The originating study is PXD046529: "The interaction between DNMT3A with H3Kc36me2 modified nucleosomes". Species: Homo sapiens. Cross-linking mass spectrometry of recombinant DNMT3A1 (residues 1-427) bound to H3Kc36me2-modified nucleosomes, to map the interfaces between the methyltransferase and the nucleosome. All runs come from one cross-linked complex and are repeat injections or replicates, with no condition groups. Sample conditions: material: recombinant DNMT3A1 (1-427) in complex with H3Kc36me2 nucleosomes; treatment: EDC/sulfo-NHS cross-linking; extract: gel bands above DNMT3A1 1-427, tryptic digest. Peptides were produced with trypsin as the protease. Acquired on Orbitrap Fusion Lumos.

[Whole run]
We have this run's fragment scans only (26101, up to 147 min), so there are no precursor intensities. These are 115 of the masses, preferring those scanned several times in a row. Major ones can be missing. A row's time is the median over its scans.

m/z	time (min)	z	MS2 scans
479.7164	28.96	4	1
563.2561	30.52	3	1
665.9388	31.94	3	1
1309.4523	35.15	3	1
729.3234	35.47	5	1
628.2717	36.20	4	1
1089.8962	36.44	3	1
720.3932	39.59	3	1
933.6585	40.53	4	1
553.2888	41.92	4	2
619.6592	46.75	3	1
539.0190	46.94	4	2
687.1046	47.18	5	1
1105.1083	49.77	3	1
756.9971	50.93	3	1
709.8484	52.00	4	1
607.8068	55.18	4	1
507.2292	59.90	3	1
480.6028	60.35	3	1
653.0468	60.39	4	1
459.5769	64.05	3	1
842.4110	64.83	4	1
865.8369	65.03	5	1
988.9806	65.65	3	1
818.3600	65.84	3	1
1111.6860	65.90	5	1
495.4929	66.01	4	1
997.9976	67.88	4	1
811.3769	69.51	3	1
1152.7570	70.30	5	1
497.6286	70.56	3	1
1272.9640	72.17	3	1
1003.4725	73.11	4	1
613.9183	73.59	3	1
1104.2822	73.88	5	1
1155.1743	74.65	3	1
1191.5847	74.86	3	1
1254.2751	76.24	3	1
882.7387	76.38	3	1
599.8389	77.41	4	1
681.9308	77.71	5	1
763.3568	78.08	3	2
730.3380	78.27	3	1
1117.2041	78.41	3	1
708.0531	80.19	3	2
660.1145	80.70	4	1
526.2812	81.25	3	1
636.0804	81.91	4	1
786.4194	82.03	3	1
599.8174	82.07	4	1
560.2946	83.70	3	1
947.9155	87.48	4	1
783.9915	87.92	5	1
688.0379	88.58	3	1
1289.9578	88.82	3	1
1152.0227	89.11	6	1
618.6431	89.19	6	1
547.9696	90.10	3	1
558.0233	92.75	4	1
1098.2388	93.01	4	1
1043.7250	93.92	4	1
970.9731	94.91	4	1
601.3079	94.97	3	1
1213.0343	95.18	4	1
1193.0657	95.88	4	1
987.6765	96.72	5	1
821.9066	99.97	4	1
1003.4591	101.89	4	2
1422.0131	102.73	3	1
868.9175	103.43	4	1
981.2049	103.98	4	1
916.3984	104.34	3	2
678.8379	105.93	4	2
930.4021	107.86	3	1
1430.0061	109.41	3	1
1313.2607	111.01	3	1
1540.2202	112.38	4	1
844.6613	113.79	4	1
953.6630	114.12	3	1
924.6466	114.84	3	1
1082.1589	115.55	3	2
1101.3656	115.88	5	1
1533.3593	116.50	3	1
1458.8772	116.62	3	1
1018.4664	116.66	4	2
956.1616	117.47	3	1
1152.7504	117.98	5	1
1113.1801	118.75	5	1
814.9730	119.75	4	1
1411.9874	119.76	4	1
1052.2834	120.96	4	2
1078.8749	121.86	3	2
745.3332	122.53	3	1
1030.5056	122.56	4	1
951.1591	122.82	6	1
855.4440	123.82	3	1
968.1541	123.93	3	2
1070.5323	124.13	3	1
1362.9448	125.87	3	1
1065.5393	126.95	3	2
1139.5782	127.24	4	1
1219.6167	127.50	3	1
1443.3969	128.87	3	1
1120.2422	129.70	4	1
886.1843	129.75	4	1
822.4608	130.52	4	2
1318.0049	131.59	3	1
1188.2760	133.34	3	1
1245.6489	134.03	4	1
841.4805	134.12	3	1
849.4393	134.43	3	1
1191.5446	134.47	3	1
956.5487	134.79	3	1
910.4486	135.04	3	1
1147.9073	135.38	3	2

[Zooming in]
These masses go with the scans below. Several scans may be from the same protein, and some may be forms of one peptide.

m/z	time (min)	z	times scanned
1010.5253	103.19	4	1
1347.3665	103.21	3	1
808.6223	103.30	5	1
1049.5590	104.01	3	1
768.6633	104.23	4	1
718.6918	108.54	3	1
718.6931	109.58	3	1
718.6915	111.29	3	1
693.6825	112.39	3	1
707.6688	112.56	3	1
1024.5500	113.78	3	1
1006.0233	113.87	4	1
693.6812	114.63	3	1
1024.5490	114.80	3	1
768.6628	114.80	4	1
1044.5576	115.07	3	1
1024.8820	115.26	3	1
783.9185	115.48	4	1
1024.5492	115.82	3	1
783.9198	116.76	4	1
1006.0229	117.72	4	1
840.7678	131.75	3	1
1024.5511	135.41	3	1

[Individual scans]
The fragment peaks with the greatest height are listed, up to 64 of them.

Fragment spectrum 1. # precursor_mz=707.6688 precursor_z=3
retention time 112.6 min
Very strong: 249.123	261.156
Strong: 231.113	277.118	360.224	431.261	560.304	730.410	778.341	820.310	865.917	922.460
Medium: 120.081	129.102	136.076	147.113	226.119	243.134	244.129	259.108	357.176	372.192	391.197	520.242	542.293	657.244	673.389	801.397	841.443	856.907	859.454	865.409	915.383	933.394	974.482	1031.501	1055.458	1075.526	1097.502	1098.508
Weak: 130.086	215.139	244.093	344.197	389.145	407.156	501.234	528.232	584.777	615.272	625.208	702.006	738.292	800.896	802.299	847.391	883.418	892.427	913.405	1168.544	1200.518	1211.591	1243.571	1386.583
Ranked matches:
1. EFLENYLLTDEGLEAVNK plus an aluminium ion in place of three protons (+23.958 Da), site not determined: highly likely
Fragment matches:
147.113	y1
261.156	y2
360.224	y3
431.261	y4
560.304	y5
673.389	y6
730.410	y7
859.454	y8
974.482	y9
1075.526	y10
277.118	b2
657.244	b5
820.310	b6
933.394	b7
129.102	y1-H2O
130.086	y1-NH3
244.129	y2-NH3
542.293	y5-H2O
841.443	y8-H2O
259.108	b2-H2O
372.192	b3-H2O
802.299	b6-H2O
915.383	b7-H2O
249.123	a2
215.139	internal-LT
243.134	internal-LE
391.197	internal-NYL
120.081	imm(F)
136.076	imm(Y)

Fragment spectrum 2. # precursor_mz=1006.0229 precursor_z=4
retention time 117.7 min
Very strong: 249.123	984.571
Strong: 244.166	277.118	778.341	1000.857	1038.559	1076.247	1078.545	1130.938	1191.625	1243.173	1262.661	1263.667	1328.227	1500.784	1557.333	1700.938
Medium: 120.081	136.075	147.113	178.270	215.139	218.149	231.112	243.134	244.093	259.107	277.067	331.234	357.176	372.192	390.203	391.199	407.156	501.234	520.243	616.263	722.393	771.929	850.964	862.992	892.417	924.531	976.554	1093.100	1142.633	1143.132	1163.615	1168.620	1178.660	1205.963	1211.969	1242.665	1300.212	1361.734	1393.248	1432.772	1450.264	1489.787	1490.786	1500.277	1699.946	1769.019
Ranked matches:
1. EFLENYLLTDEGLEAVNKDKPLGAVALKSYEEE[Dehydrated]LAK: less likely
2. EFLENYLLTDEGLEAVNKDKPLGAVALKSYE[Dehydrated]EELAK: less likely
3. EFLENYLLTDEGLEAVNKDKPLGAVALKSYEE[Dehydrated]ELAK: less likely
4. EFLENYLLTDEGLEAVNKDKPLGAVALKS[Dehydrated]YEEELAK: less likely
Localization is not certain.
Fragment matches (first sequence):
147.113	y1
218.149	y2
331.234	y3
1078.545	y9
1191.625	y10
1262.661	y11
1361.734	y12
1432.772	y13
1489.787	y14
1699.946	y16
1093.100	y20 2+
1142.633	y21 2+
1242.665	y23 2+
1500.277	y28 2+
277.118	b2
390.203	b3
259.107	b2-H2O
372.192	b3-H2O
501.234	b4-H2O
616.263	b5-NH3
778.341	b6-H2O
892.417	b7-NH3
249.123	a2
357.176	internal-LEN
391.199	internal-NYL
407.156	internal-ENY
520.243	internal-LENY
120.081	imm(F)
136.075	imm(Y)
1143.132	y21 2+ M+1
1243.173	y23 2+ M+1
1263.667	y11 M+1
1490.786	y14 M+1
1500.784	y28 2+ M+1
1700.938	y16 M+1

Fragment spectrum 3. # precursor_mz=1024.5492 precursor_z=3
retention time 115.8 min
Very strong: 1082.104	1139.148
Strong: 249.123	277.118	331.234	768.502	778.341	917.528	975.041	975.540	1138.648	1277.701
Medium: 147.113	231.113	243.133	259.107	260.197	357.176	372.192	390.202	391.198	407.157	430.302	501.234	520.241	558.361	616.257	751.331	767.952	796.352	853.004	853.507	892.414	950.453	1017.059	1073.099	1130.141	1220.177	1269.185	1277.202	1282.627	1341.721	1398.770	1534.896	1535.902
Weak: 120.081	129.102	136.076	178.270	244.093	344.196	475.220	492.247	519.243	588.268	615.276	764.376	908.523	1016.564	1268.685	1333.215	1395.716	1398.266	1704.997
Ranked matches:
1. EFLENYLLTDEGLE[Dehydrated]AVNKDKPLGAVALK: about even
2. EFLENYLLTDEGLEAVNKD[Dehydrated]KPLGAVALK: about even
Localization is not certain.
Fragment matches (first sequence):
147.113	y1
260.197	y2
331.234	y3
430.302	y4
558.361	y6
768.502	y8
1534.896	y15
767.952	y15 2+
1704.997	y17
853.004	y17 2+
917.528	y18 2+
975.041	y19 2+
1082.104	y21 2+
1138.648	y22 2+
1220.177	y23 2+
1277.202	y24 2+
1341.721	y25 2+
1398.266	y26 2+
277.118	b2
390.202	b3
519.243	b4
796.352	b6
129.102	y1-H2O
908.523	y18-H2O 2+
1016.564	y20-H2O 2+
1017.059	y20-NH3 2+
1073.099	y21-H2O 2+
1130.141	y22-NH3 2+
1268.685	y24-NH3 2+
1333.215	y25-NH3 2+
259.107	b2-H2O
372.192	b3-H2O
501.234	b4-H2O
615.276	b5-H2O
616.257	b5-NH3
778.341	b6-H2O
892.414	b7-NH3
249.123	a2
243.133	internal-LE
244.093	internal-EN
357.176	internal-LEN
391.198	internal-NYL
407.157	internal-ENY
520.241	internal-LENY
120.081	imm(F)
136.076	imm(Y)
853.507	y17 2+ M+1
975.540	y19 2+ M+1
1139.148	y22 2+ M+1
1269.185	y24-NH3 2+ M+1
1277.701	y24 2+ M+1
1398.770	y26 2+ M+1
1535.902	y15 M+1

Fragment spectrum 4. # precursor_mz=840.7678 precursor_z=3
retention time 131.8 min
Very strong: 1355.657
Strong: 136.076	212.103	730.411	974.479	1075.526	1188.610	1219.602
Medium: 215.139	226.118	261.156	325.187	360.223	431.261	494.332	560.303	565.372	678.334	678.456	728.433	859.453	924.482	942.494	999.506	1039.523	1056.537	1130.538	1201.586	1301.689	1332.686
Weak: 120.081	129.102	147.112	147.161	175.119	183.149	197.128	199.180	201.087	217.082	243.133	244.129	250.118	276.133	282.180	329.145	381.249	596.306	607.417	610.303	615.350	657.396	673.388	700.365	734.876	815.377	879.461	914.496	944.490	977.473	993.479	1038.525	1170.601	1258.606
Ranked matches: unknown

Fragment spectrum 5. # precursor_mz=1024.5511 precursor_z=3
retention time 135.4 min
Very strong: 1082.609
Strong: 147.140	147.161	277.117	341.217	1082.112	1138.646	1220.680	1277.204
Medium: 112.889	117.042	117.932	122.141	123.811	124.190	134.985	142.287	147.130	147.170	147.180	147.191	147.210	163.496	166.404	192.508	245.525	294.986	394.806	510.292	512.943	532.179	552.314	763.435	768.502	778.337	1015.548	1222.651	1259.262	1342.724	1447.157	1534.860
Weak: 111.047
Ranked matches:
1. EFLENYLLTDEGLE[Dehydrated]AVNKDKPLGAVALK: less likely
2. EFLENYLLTDE[Dehydrated]GLEAVNKDKPLGAVALK: less likely
3. EFLENYLLTD[Dehydrated]EGLEAVNKDKPLGAVALK: less likely
4. EFLENYLLTDEGLEAVNKD[Dehydrated]KPLGAVALK: less likely
Localization is not certain.
Fragment matches (first sequence):
768.502	y8
1082.112	y21 2+
1138.646	y22 2+
1277.204	y24 2+
277.117	b2
778.337	b6-H2O
341.217	internal-LGAV
1082.609	y21 2+ M+1

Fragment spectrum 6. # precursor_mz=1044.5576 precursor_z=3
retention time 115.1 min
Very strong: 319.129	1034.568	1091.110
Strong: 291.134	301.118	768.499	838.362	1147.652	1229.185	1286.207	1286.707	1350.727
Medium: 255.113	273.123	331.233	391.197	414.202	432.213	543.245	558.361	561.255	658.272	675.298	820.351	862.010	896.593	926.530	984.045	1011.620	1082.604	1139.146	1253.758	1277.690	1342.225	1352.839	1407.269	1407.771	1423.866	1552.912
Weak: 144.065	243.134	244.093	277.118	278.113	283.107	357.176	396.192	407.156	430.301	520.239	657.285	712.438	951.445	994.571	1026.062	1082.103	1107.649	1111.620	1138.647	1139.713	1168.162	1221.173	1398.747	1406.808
Ranked matches:
1. [Acetyl]-EFLENYLLTDEGLEAVNKDKPLGAVALK: more likely than not
Fragment matches:
331.233	y3
430.301	y4
558.361	y6
768.499	y8
896.593	y9
1011.620	y10
1139.713	y11
1253.758	y12
1423.866	y14
712.438	y14 2+
1552.912	y15
862.010	y17 2+
926.530	y18 2+
984.045	y19 2+
1034.568	y20 2+
1091.110	y21 2+
1147.652	y22 2+
1229.185	y23 2+
1286.207	y24 2+
1350.727	y25 2+
1407.269	y26 2+
319.129	b2
432.213	b3
561.255	b4
675.298	b5
838.362	b6
951.445	b7
1026.062	y20-NH3 2+
1082.103	y21-H2O 2+
1082.604	y21-NH3 2+
1138.647	y22-H2O 2+
1139.146	y22-NH3 2+
1277.690	y24-NH3 2+
1342.225	y25-NH3 2+
1398.747	y26-NH3 2+
301.118	b2-H2O
414.202	b3-H2O
543.245	b4-H2O
657.285	b5-H2O
658.272	b5-NH3
820.351	b6-H2O
144.065	a1
291.134	a2
243.134	internal-LE
244.093	internal-EN
278.113	internal-NY
357.176	internal-LEN
391.197	internal-NYL
407.156	internal-ENY
520.239	internal-LENY
1286.707	y24 2+ M+1
1407.771	y26 2+ M+1

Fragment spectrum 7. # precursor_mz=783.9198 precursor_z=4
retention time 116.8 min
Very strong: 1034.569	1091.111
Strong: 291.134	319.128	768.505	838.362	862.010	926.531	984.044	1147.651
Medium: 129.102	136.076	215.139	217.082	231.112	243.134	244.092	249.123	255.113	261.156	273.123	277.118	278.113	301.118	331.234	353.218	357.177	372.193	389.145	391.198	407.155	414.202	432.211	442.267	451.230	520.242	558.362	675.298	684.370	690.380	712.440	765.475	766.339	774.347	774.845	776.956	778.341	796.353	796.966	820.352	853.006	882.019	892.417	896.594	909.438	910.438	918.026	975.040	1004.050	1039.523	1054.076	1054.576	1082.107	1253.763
Ranked matches:
1. [Acetyl]-EFLENYLLTDEGLEAVNKDKPLGAVALK selected as M+1: almost certain
Fragment matches:
331.234	y3
558.362	y6
768.505	y8
896.594	y9
1253.763	y12
712.440	y14 2+
776.956	y15 2+
862.010	y17 2+
926.531	y18 2+
984.044	y19 2+
1034.569	y20 2+
1091.111	y21 2+
1147.651	y22 2+
319.128	b2
432.211	b3
675.298	b5
838.362	b6
129.102	y1-H2O
853.006	y17-H2O 2+
918.026	y18-NH3 2+
975.040	y19-H2O 2+
1082.107	y21-H2O 2+
301.118	b2-H2O
414.202	b3-H2O
820.352	b6-H2O
291.134	a2
215.139	internal-LT
217.082	internal-TD
243.134	internal-LE
244.092	internal-EN
278.113	internal-NY
357.177	internal-LEN
389.145	internal-ENY-H2O
391.198	internal-NYL
407.155	internal-ENY
520.242	internal-LENY
136.076	imm(Y)

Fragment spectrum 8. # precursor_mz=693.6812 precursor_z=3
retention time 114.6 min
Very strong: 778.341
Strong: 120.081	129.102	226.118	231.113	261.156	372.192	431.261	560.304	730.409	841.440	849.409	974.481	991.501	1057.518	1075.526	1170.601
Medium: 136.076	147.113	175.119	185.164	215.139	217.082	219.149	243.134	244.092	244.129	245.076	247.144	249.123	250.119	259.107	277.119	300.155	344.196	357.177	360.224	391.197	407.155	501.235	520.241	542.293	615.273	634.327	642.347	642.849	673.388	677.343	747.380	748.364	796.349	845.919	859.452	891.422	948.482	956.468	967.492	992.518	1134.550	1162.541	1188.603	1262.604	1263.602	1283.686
Ranked matches: no reliable match

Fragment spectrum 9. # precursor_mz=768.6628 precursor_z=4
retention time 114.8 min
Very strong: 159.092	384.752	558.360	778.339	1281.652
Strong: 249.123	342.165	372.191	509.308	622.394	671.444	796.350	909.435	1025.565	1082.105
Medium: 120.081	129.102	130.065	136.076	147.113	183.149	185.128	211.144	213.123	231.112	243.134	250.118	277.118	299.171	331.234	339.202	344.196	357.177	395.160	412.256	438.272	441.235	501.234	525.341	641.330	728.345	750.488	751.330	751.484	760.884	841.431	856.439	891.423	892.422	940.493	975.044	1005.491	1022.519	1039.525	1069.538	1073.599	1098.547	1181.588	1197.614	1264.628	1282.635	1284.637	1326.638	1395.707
Ranked matches:
1. EFLENYLLTDE[Dehydrated]GLEAVNKDKPLGAVALK: less likely
2. EFLENYLLTDEGLE[Dehydrated]AVNKDKPLGAVALK: less likely
3. EFLENYLLTD[Dehydrated]EGLEAVNKDKPLGAVALK: less likely
4. EFLENYLLTDEGLEAVNKD[Dehydrated]KPLGAVALK: less likely
Localization is not certain.
Fragment matches (first sequence):
147.113	y1
331.234	y3
558.360	y6
671.444	y7
384.752	y8 2+
975.044	y19 2+
1025.565	y20 2+
1082.105	y21 2+
277.118	b2
796.350	b6
909.435	b7
1022.519	b8
129.102	y1-H2O
1073.599	y21-NH3 2+
372.191	b3-H2O
501.234	b4-H2O
778.339	b6-H2O
891.423	b7-H2O
1005.491	b8-NH3
249.123	a2
183.149	internal-PL-CO
185.128	internal-AL
211.144	internal-PL
243.134	internal-LE
299.171	internal-GAVA
339.202	internal-PLGA
357.177	internal-LEN
438.272	internal-PLGAV
509.308	internal-PLGAVA
120.081	imm(F)
136.076	imm(Y)

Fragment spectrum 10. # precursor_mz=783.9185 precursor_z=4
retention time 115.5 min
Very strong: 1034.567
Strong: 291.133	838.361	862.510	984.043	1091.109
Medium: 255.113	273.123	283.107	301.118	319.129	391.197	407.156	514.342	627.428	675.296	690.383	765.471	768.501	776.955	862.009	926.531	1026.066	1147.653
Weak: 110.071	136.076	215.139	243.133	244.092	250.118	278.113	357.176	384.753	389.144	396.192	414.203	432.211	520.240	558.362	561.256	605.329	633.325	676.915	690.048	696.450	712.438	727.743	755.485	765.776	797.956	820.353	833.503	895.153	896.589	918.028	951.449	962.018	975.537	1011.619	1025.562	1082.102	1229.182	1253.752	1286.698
Ranked matches:
1. [Acetyl]-EFLENYLLTDEGLEAVNKDKPLGAVALK selected as M+1: more likely than not
Fragment matches:
558.362	y6
768.501	y8
384.753	y8 2+
896.589	y9
1011.619	y10
1253.752	y12
676.915	y13 2+
712.438	y14 2+
776.955	y15 2+
833.503	y16 2+
862.009	y17 2+
926.531	y18 2+
984.043	y19 2+
1034.567	y20 2+
690.048	y20 3+
1091.109	y21 2+
727.743	y21 3+
1147.653	y22 2+
1229.182	y23 2+
319.129	b2
432.211	b3
561.256	b4
675.296	b5
838.361	b6
951.449	b7
975.537	y19-NH3 2+
1025.562	y20-H2O 2+
1082.102	y21-H2O 2+
301.118	b2-H2O
414.203	b3-H2O
820.353	b6-H2O
291.133	a2
215.139	internal-LT
243.133	internal-LE
244.092	internal-EN
250.118	internal-NY-CO
278.113	internal-NY
357.176	internal-LEN
389.144	internal-ENY-H2O
391.197	internal-NYL
407.156	internal-ENY
520.240	internal-LENY
136.076	imm(Y)
690.383	y20 3+ M+1
862.510	y17 2+ M+1
1026.066	y20-H2O 2+ M+1

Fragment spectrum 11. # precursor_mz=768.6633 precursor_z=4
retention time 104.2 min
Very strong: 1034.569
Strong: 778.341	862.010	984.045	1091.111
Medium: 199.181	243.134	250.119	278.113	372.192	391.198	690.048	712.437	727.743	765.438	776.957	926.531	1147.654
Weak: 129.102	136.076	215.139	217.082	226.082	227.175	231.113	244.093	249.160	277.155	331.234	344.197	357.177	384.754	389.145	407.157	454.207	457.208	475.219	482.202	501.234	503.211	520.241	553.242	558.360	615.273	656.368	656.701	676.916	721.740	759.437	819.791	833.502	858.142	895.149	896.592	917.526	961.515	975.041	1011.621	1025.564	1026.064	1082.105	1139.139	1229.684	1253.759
Ranked matches:
1. [Glu->pyro-Glu]-EFLENYLLTDEGLEAVNKDKPLGAVALK: more likely than not
Fragment matches:
331.234	y3
558.360	y6
384.754	y8 2+
896.592	y9
1011.621	y10
1253.759	y12
676.916	y13 2+
712.437	y14 2+
776.957	y15 2+
833.502	y16 2+
862.010	y17 2+
926.531	y18 2+
984.045	y19 2+
656.368	y19 3+
1034.569	y20 2+
690.048	y20 3+
1091.111	y21 2+
727.743	y21 3+
1147.654	y22 2+
765.438	y22 3+
819.791	y23 3+
372.192	b3
501.234	b4
615.273	b5
778.341	b6
129.102	y1-H2O
917.526	y18-H2O 2+
975.041	y19-H2O 2+
1025.564	y20-H2O 2+
1026.064	y20-NH3 2+
1082.105	y21-H2O 2+
1139.139	y22-NH3 2+
231.113	a2
344.197	a3
199.181	internal-LL-CO
215.139	internal-LT
217.082	internal-TD
226.082	internal-EN-H2O
227.175	internal-LL
243.134	internal-LE
244.093	internal-EN
249.160	internal-YL-CO
250.119	internal-NY-CO
277.155	internal-YL
278.113	internal-NY
357.177	internal-LEN
389.145	internal-ENY-H2O
391.198	internal-NYL
407.157	internal-ENY
520.241	internal-LENY
136.076	imm(Y)
656.701	y19 3+ M+1

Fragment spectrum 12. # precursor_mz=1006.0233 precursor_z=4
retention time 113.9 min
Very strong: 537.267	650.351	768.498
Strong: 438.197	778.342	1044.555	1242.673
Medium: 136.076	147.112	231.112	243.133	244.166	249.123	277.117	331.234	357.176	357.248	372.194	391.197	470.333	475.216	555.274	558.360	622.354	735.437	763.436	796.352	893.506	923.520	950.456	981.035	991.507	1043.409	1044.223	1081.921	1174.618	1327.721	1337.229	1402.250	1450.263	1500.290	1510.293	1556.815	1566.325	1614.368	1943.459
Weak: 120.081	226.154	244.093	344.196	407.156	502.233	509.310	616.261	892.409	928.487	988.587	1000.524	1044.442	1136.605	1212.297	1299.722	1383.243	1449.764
Ranked matches:
1. EFLENYLLTDEGLE[Dehydrated]AVNKDKPLGAVALKSYEEELAK: less likely
2. EFLENYLLTDEGLEAVNKDKPLGAVALKSYE[Dehydrated]EELAK: less likely
3. EFLENYLLTDEGLEAVNKDKPLGAVALKSYEE[Dehydrated]ELAK: less likely
4. EFLENYLLTDEGLEAVNKDKPLGAVALKSYEEE[Dehydrated]LAK: less likely
Localization is not certain.
Fragment matches (first sequence):
147.112	y1
331.234	y3
923.520	y17 2+
981.035	y18 2+
1242.673	y23 2+
1327.721	y25 2+
928.487	y26 3+
1449.764	y27 2+
1500.290	y28 2+
1000.524	y28 3+
1556.815	y29 2+
277.117	b2
796.352	b6
950.456	y8-H2O
1383.243	y26-H2O 2+
372.194	b3-H2O
616.261	b5-NH3
778.342	b6-H2O
892.409	b7-NH3
249.123	a2
357.176	internal-LEN
391.197	internal-NYL
407.156	internal-ENY
509.310	internal-PLGAVA
120.081	imm(F)
136.076	imm(Y)
1450.263	y27 2+ M+1

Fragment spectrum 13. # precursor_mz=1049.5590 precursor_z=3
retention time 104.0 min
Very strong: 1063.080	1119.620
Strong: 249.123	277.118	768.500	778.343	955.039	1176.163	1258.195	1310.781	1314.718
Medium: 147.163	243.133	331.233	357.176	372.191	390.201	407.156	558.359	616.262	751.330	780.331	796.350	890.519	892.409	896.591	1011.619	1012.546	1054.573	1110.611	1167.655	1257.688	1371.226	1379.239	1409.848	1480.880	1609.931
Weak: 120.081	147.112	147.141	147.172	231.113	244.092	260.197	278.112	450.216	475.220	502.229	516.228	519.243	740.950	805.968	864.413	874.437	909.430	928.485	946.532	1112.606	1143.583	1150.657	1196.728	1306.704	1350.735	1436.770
Ranked matches:
1. EFLENYLLTDEGLEAVNK[Carbamidomethyl]DKPLGAVALK: highly likely
Fragment matches:
147.112	y1
260.197	y2
331.233	y3
558.359	y6
768.500	y8
896.591	y9
1011.619	y10
1196.728	y11
1310.781	y12
1409.848	y13
1480.880	y14
740.950	y14 2+
1609.931	y15
890.519	y17 2+
955.039	y18 2+
1012.546	y19 2+
1063.080	y20 2+
1119.620	y21 2+
1176.163	y22 2+
1257.688	y23 2+
1314.718	y24 2+
1379.239	y25 2+
277.118	b2
390.201	b3
519.243	b4
796.350	b6
909.430	b7
946.532	y18-NH3 2+
1054.573	y20-NH3 2+
1110.611	y21-H2O 2+
1167.655	y22-NH3 2+
372.191	b3-H2O
616.262	b5-NH3
778.343	b6-H2O
892.409	b7-NH3
249.123	a2
243.133	internal-LE
244.092	internal-EN
278.112	internal-NY
357.176	internal-LEN
407.156	internal-ENY
120.081	imm(F)
1258.195	y23 2+ M+1

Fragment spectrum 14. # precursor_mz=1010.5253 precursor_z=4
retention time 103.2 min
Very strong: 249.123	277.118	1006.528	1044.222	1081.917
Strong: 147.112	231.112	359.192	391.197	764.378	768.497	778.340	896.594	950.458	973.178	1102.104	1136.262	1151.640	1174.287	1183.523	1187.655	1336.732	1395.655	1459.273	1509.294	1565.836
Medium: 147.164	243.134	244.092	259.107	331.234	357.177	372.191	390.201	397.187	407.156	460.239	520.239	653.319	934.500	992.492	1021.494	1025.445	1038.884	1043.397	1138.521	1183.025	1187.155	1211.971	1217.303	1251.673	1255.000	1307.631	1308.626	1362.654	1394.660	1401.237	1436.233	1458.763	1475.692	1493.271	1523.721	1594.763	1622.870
Compared with scan 13, the neutral mass is about 892.42 Da heavier. The peaks in common include scan 13's b2, b3 and y1. Moved by the same mass, divided by the ion's charge: that scan's y14 2+ to 1187.155 (y22 2+ here), y17 2+ to 1336.732 (y25 2+ here), y18 2+ to 1401.237 (y26 2+ here), y19 2+ to 1458.763 (y27 2+ here), y20 2+ to 1509.294 (y28 2+ here).
Ranked matches:
1. EFLENYLLTDEGLEAVNKDKPLGAVALKSYEEELAK: highly likely
Fragment matches:
147.112	y1
331.234	y3
1102.104	y20 2+
1151.640	y21 2+
1187.155	y22 2+
1251.673	y23 2+
1336.732	y25 2+
1401.237	y26 2+
934.500	y26 3+
1458.763	y27 2+
1509.294	y28 2+
1006.528	y28 3+
1565.836	y29 2+
1044.222	y29 3+
1081.917	y30 3+
1136.262	y31 3+
1174.287	y32 3+
1217.303	y33 3+
1255.000	y34 3+
277.118	b2
390.201	b3
950.458	y8-H2O
259.107	b2-H2O
372.191	b3-H2O
778.340	b6-H2O
249.123	a2
243.134	internal-LE
244.092	internal-EN
357.177	internal-LEN
391.197	internal-NYL
407.156	internal-ENY
520.239	internal-LENY
1187.655	y22 2+ M+1
1459.273	y27 2+ M+1

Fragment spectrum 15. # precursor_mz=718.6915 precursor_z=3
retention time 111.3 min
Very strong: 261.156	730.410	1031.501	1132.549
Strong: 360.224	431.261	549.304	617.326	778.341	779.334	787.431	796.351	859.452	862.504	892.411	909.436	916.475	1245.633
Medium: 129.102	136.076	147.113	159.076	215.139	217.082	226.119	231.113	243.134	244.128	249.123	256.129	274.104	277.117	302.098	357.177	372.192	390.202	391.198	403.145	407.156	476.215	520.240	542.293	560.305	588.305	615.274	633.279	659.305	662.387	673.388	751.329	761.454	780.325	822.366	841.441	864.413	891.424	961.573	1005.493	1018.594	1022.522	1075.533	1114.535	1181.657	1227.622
Relative to scan 1, the neutral mass is about 33.07 Da heavier. The peaks in common include that scan's y1, y2, y3, y4, y5, y6, y7 and y8.
Ranked matches:
1. EFLENYLLTD[Carbamidomethyl]EGLEAVNK: more likely than not
Fragment matches:
147.113	y1
261.156	y2
360.224	y3
431.261	y4
560.305	y5
673.388	y6
730.410	y7
859.452	y8
1031.501	y9
1132.549	y10
1245.633	y11
277.117	b2
390.202	b3
796.351	b6
909.436	b7
1022.522	b8
129.102	y1-H2O
244.128	y2-NH3
542.293	y5-H2O
841.441	y8-H2O
1114.535	y10-H2O
1227.622	y11-H2O
372.192	b3-H2O
615.274	b5-H2O
778.341	b6-H2O
891.424	b7-H2O
892.411	b7-NH3
1005.493	b8-NH3
249.123	a2
215.139	internal-LT
243.134	internal-LE
274.104	internal-TD[Carbamidomethyl]
302.098	internal-D[Carbamidomethyl]E
357.177	internal-LEN
391.198	internal-NYL
403.145	internal-TD[Carbamidomethyl]E
407.156	internal-ENY
520.240	internal-LENY
136.076	imm(Y)

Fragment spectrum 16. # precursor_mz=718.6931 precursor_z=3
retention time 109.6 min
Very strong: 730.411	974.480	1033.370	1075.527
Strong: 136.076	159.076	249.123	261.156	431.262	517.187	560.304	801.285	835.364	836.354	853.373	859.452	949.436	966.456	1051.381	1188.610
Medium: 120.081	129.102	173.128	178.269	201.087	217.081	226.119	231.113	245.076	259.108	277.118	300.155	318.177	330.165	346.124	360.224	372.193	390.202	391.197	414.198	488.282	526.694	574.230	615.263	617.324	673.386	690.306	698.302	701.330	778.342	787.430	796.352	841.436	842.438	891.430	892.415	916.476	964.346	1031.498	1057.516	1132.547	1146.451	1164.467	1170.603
Compared with scan 1, this peptide measures about 33.07 Da heavier. Shared peaks include scan 1's y3, y4, y5, y6, y7, y8, y9 and y10. Moved by the same mass: that scan's b5 to 690.306, b6 to 853.373, b7 to 966.456.
Ranked matches:
1. EFLE[Carbamidomethyl]NYLLTDEGLEAVNK: more likely than not
Fragment matches:
261.156	y2
360.224	y3
431.262	y4
560.304	y5
673.386	y6
730.411	y7
859.452	y8
974.480	y9
1075.527	y10
1188.610	y11
277.118	b2
390.202	b3
690.306	b5
853.373	b6
966.456	b7
129.102	y1-H2O
841.436	y8-H2O
1057.516	y10-H2O
1170.603	y11-H2O
259.108	b2-H2O
372.193	b3-H2O
835.364	b6-H2O
836.354	b6-NH3
949.436	b7-NH3
249.123	a2
201.087	internal-EA
217.081	internal-TD
245.076	internal-DE
300.155	internal-LE[Carbamidomethyl]
330.165	internal-LTD
346.124	internal-TDE
391.197	internal-NYL
414.198	internal-LE[Carbamidomethyl]N
120.081	imm(F)
136.076	imm(Y)

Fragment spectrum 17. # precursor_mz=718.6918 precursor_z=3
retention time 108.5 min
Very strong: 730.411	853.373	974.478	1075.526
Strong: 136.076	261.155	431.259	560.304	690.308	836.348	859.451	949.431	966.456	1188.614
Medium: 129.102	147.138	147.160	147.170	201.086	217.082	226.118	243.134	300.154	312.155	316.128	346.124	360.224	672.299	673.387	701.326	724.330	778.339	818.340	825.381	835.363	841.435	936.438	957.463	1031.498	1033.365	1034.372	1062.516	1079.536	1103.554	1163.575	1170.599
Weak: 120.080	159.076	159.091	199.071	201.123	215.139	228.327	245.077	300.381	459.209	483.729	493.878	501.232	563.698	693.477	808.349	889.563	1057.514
Against scan 1, the neutral mass is about 33.07 Da heavier. Shared peaks include scan 1's y3, y4, y5, y6, y7, y8, y9 and y10. Moved by the same mass: scan 1's b5 to 690.308, b6 to 853.373, b7 to 966.456.
Ranked matches:
1. E[Carbamidomethyl]FLENYLLTDEGLEAVNK: about even
2. [Carbamidomethyl]-EFLENYLLTDEGLEAVNK: less likely
3. EFLE[Carbamidomethyl]NYLLTDEGLEAVNK: less likely
Localization is not certain.
Fragment matches (first sequence):
261.155	y2
360.224	y3
431.259	y4
560.304	y5
673.387	y6
730.411	y7
859.451	y8
974.478	y9
1075.526	y10
1188.614	y11
690.308	b5
853.373	b6
966.456	b7
1079.536	b8
129.102	y1-H2O
841.435	y8-H2O
1057.514	y10-H2O
1170.599	y11-H2O
316.128	b2-H2O
672.299	b5-H2O
835.363	b6-H2O
836.348	b6-NH3
949.431	b7-NH3
1062.516	b8-NH3
159.076	a1
825.381	a6
199.071	internal-TD-H2O
201.086	internal-EA
215.139	internal-LT
217.082	internal-TD
243.134	internal-LE
245.077	internal-DE
300.154	internal-EGL
346.124	internal-TDE
459.209	internal-LTDE
120.080	imm(F)
136.076	imm(Y)

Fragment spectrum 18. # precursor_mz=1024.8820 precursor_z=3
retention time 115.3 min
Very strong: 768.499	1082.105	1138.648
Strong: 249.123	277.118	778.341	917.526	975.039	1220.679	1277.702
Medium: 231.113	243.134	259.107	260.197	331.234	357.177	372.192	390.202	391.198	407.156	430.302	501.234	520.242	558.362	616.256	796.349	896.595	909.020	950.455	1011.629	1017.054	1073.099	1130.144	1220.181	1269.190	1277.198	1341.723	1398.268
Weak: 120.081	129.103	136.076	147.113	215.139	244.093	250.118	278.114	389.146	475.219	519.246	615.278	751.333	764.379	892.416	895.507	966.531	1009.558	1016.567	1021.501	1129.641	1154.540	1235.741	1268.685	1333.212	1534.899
Ranked matches: not identified

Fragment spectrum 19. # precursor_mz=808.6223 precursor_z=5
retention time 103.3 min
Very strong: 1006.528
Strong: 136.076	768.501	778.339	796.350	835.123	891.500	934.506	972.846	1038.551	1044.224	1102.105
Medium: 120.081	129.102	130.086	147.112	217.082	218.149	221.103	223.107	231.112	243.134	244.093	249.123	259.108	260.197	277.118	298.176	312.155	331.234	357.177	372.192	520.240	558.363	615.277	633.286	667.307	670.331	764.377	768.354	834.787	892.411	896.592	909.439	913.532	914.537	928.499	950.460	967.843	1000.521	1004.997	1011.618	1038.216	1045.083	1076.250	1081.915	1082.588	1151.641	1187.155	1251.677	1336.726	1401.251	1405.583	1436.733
Same neutral mass as scan 14, at another charge and at about the same time. Shared peaks include that scan's y22 2+, y23 2+, y25 2+, y26 2+, y26 3+, y28 3+, y29 3+ and y30 3+.
Ranked matches:
1. EFLENYLLTDEGLEAVNKDKPLGAVALKSYEEELAK: highly likely
Fragment matches:
147.112	y1
218.149	y2
331.234	y3
1045.083	y19 2+
1102.105	y20 2+
1151.641	y21 2+
1187.155	y22 2+
1251.677	y23 2+
834.787	y23 3+
1336.726	y25 2+
891.500	y25 3+
1401.251	y26 2+
934.506	y26 3+
972.846	y27 3+
1006.528	y28 3+
1044.224	y29 3+
1081.915	y30 3+
277.118	b2
633.286	b5
796.350	b6
909.439	b7
129.102	y1-H2O
130.086	y1-NH3
950.460	y8-H2O
259.108	b2-H2O
372.192	b3-H2O
615.277	b5-H2O
778.339	b6-H2O
892.411	b7-NH3
249.123	a2
768.354	a6
217.082	internal-TD
243.134	internal-LE
244.093	internal-EN
357.177	internal-LEN
520.240	internal-LENY
120.081	imm(F)
136.076	imm(Y)
835.123	y23 3+ M+1

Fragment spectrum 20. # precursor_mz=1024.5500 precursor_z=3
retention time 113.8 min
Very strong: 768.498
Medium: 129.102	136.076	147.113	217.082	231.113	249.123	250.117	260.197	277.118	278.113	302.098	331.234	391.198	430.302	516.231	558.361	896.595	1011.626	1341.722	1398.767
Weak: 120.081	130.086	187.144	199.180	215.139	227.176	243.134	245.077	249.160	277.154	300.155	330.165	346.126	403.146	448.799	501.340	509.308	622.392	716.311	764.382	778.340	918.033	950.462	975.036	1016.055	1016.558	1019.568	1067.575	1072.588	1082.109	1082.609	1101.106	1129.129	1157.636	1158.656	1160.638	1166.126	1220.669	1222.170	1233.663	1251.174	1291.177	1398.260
Ranked matches:
1. EFLENYLLTDEGLE[Dehydrated]AVNKDKPLGAVALK: less likely
2. EFLENYLLTDE[Dehydrated]GLEAVNKDKPLGAVALK: less likely
3. EFLENYLLTD[Dehydrated]EGLEAVNKDKPLGAVALK: less likely
Localization is not certain.
Fragment matches (first sequence):
147.113	y1
260.197	y2
331.234	y3
430.302	y4
501.340	y5
558.361	y6
768.498	y8
896.595	y9
448.799	y9 2+
1011.626	y10
975.036	y19 2+
1082.109	y21 2+
1341.722	y25 2+
1398.260	y26 2+
277.118	b2
129.102	y1-H2O
130.086	y1-NH3
1016.558	y20-H2O 2+
778.340	b6-H2O
249.123	a2
187.144	internal-LT-CO
199.180	internal-LL-CO
215.139	internal-LT
217.082	internal-TD
227.176	internal-LL
243.134	internal-LE
245.077	internal-DE
249.160	internal-YL-CO
250.117	internal-NY-CO
277.154	internal-YL
278.113	internal-NY
300.155	internal-EGL
302.098	internal-DEG
330.165	internal-LTD
346.126	internal-TDE
391.198	internal-NYL
403.146	internal-TDEG
509.308	internal-PLGAVA
120.081	imm(F)
136.076	imm(Y)
1082.609	y21 2+ M+1
1398.767	y26 2+ M+1

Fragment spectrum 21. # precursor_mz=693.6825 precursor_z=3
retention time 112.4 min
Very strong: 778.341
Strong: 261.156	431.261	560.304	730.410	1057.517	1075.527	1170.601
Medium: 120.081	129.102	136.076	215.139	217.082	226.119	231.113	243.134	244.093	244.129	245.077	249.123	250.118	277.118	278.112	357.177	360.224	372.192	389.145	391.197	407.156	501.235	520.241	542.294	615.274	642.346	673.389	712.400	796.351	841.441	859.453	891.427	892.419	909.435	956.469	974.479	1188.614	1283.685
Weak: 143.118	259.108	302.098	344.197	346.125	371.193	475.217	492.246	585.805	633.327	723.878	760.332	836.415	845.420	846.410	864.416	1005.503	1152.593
Relative to scan 1, the neutral mass is about 41.96 Da lighter. Recurring here: that scan's y2, y3, y4, y5, y6, y7, y8 and y9.
Ranked matches:
1. EFLENYLLT[Dehydrated]DEGLEAVNK: about even
2. EFLENYLLTD[Dehydrated]EGLEAVNK: less likely
Localization is not certain.
Fragment matches (first sequence):
261.156	y2
360.224	y3
431.261	y4
560.304	y5
673.389	y6
730.410	y7
859.453	y8
974.479	y9
1057.517	y10
1170.601	y11
585.805	y11 2+
1283.685	y12
642.346	y12 2+
723.878	y13 2+
845.420	y15 2+
277.118	b2
796.351	b6
909.435	b7
129.102	y1-H2O
244.129	y2-NH3
542.294	y5-H2O
712.400	y7-H2O
841.441	y8-H2O
956.469	y9-H2O
1152.593	y11-H2O
836.415	y15-H2O 2+
259.108	b2-H2O
372.192	b3-H2O
501.235	b4-H2O
615.274	b5-H2O
778.341	b6-H2O
891.427	b7-H2O
249.123	a2
215.139	internal-LE-CO
217.082	internal-DE-CO
243.134	internal-LE
244.093	internal-EN
245.077	internal-DE
250.118	internal-NY-CO
278.112	internal-NY
302.098	internal-DEG
357.177	internal-LEN
371.193	internal-GLEA
389.145	internal-ENY-H2O
391.197	internal-NYL
407.156	internal-ENY
520.241	internal-LENY
120.081	imm(F)
136.076	imm(Y)

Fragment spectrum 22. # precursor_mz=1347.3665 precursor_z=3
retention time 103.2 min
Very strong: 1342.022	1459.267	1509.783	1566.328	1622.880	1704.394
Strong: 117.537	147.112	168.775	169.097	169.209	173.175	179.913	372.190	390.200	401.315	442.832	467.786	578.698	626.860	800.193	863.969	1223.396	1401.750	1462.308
Ranked matches:
1. EFLENYLLTDEGLEAVN[Deamidated]KDKPLGAVALKSYEEELAK: about even
Fragment matches:
147.112	y1
1401.750	y26 2+
1459.267	y27 2+
1509.783	y28 2+
1566.328	y29 2+
1622.880	y30 2+
1704.394	y31 2+
390.200	b3
372.190	b3-H2O

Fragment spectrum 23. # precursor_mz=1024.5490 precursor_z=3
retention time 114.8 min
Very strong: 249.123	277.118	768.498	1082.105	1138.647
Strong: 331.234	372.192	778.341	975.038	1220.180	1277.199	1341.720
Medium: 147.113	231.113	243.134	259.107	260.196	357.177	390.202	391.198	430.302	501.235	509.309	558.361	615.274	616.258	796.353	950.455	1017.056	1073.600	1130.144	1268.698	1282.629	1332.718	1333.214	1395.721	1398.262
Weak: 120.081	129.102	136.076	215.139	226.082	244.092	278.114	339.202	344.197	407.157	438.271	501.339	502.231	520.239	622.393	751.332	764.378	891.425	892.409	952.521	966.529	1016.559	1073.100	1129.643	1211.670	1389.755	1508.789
Ranked matches:
1. EFLENYLLTDEGLE[Dehydrated]AVNKDKPLGAVALK: less likely
2. EFLENYLLTDE[Dehydrated]GLEAVNKDKPLGAVALK: less likely
3. EFLENYLLTD[Dehydrated]EGLEAVNKDKPLGAVALK: less likely
4. EFLENYLLTDEGLEAVNKD[Dehydrated]KPLGAVALK: less likely
Localization is not certain.
Fragment matches (first sequence):
147.113	y1
260.196	y2
331.234	y3
430.302	y4
501.339	y5
558.361	y6
768.498	y8
975.038	y19 2+
1082.105	y21 2+
1138.647	y22 2+
1220.180	y23 2+
1277.199	y24 2+
1341.720	y25 2+
1398.262	y26 2+
277.118	b2
390.202	b3
796.353	b6
129.102	y1-H2O
966.529	y19-NH3 2+
1016.559	y20-H2O 2+
1017.056	y20-NH3 2+
1073.100	y21-H2O 2+
1073.600	y21-NH3 2+
1129.643	y22-H2O 2+
1130.144	y22-NH3 2+
1211.670	y23-NH3 2+
1268.698	y24-NH3 2+
1332.718	y25-H2O 2+
1333.214	y25-NH3 2+
1389.755	y26-NH3 2+
259.107	b2-H2O
372.192	b3-H2O
501.235	b4-H2O
615.274	b5-H2O
616.258	b5-NH3
778.341	b6-H2O
891.425	b7-H2O
892.409	b7-NH3
249.123	a2
215.139	internal-LT
226.082	internal-EN-H2O
243.134	internal-LE
244.092	internal-EN
278.114	internal-NY
339.202	internal-PLGA
357.177	internal-LEN
391.198	internal-NYL
407.157	internal-ENY
438.271	internal-PLGAV
509.309	internal-PLGAVA
520.239	internal-LENY
120.081	imm(F)
136.076	imm(Y)

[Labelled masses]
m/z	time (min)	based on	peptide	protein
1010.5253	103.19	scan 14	EFLENYLLTDEGLEAVNKDKPLGAVALKSYEEELAK	malE
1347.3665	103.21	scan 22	EFLENYLLTDEGLEAVN[Deamidated]KDKPLGAVALKSYEEELAK (only a guess)	malE, if the peptide is right
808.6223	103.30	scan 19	EFLENYLLTDEGLEAVNKDKPLGAVALKSYEEELAK	malE
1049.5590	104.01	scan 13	EFLENYLLTDEGLEAVNK[Carbamidomethyl]DKPLGAVALK	malE
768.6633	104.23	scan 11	[Glu->pyro-Glu]-EFLENYLLTDEGLEAVNKDKPLGAVALK (uncertain)	malE, if the peptide is right
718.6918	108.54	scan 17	E[Carbamidomethyl]FLENYLLTDEGLEAVNK (uncertain)	malE, if the peptide is right
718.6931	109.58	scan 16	EFLE[Carbamidomethyl]NYLLTDEGLEAVNK (uncertain)	malE, if the peptide is right
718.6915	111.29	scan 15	EFLENYLLTD[Carbamidomethyl]EGLEAVNK (uncertain)	malE, if the peptide is right
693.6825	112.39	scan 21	EFLENYLLT[Dehydrated]DEGLEAVNK (uncertain)	malE, if the peptide is right
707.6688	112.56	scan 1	EFLENYLLTDEGLEAVNK and an aluminium ion in place of three protons (+23.958 Da), position not fixed by the fragments	malE
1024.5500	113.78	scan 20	EFLENYLLTDEGLE[Dehydrated]AVNKDKPLGAVALK (only a guess)	malE, if the peptide is right
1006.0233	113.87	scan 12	EFLENYLLTDEGLE[Dehydrated]AVNKDKPLGAVALKSYEEELAK (only a guess)	malE, if the peptide is right
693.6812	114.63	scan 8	unlabelled	-
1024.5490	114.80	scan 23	EFLENYLLTDEGLE[Dehydrated]AVNKDKPLGAVALK (site uncertain)	malE
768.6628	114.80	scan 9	EFLENYLLTDE[Dehydrated]GLEAVNKDKPLGAVALK (only a guess)	malE, if the peptide is right
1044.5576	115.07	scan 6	[Acetyl]-EFLENYLLTDEGLEAVNKDKPLGAVALK (uncertain)	malE, if the peptide is right
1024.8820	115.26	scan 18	unlabelled	-
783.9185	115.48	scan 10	[Acetyl]-EFLENYLLTDEGLEAVNKDKPLGAVALK selected as M+1 (uncertain)	malE, if the peptide is right
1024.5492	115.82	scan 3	EFLENYLLTDEGLE[Dehydrated]AVNKDKPLGAVALK (site uncertain)	malE
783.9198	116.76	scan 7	[Acetyl]-EFLENYLLTDEGLEAVNKDKPLGAVALK selected as M+1	malE
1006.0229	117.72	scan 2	EFLENYLLTDEGLEAVNKDKPLGAVALKSYEEE[Dehydrated]LAK (only a guess)	malE, if the peptide is right
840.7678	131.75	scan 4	unlabelled	-
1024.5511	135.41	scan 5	EFLENYLLTDEGLE[Dehydrated]AVNKDKPLGAVALK (only a guess)	malE, if the peptide is right

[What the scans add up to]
- Scans 1, 3, 7, 13, 14, 19 and 23: 3 peptides of Maltose/maltodextrin-binding periplasmic protein (malE, P0AEX9, Escherichia coli). These scans cover residues 304-339 of its 396 residues. Scans 2, 5, 6, 9, 10, 11, 12, 15, 16, 17, 20, 21 and 22 may belong here too.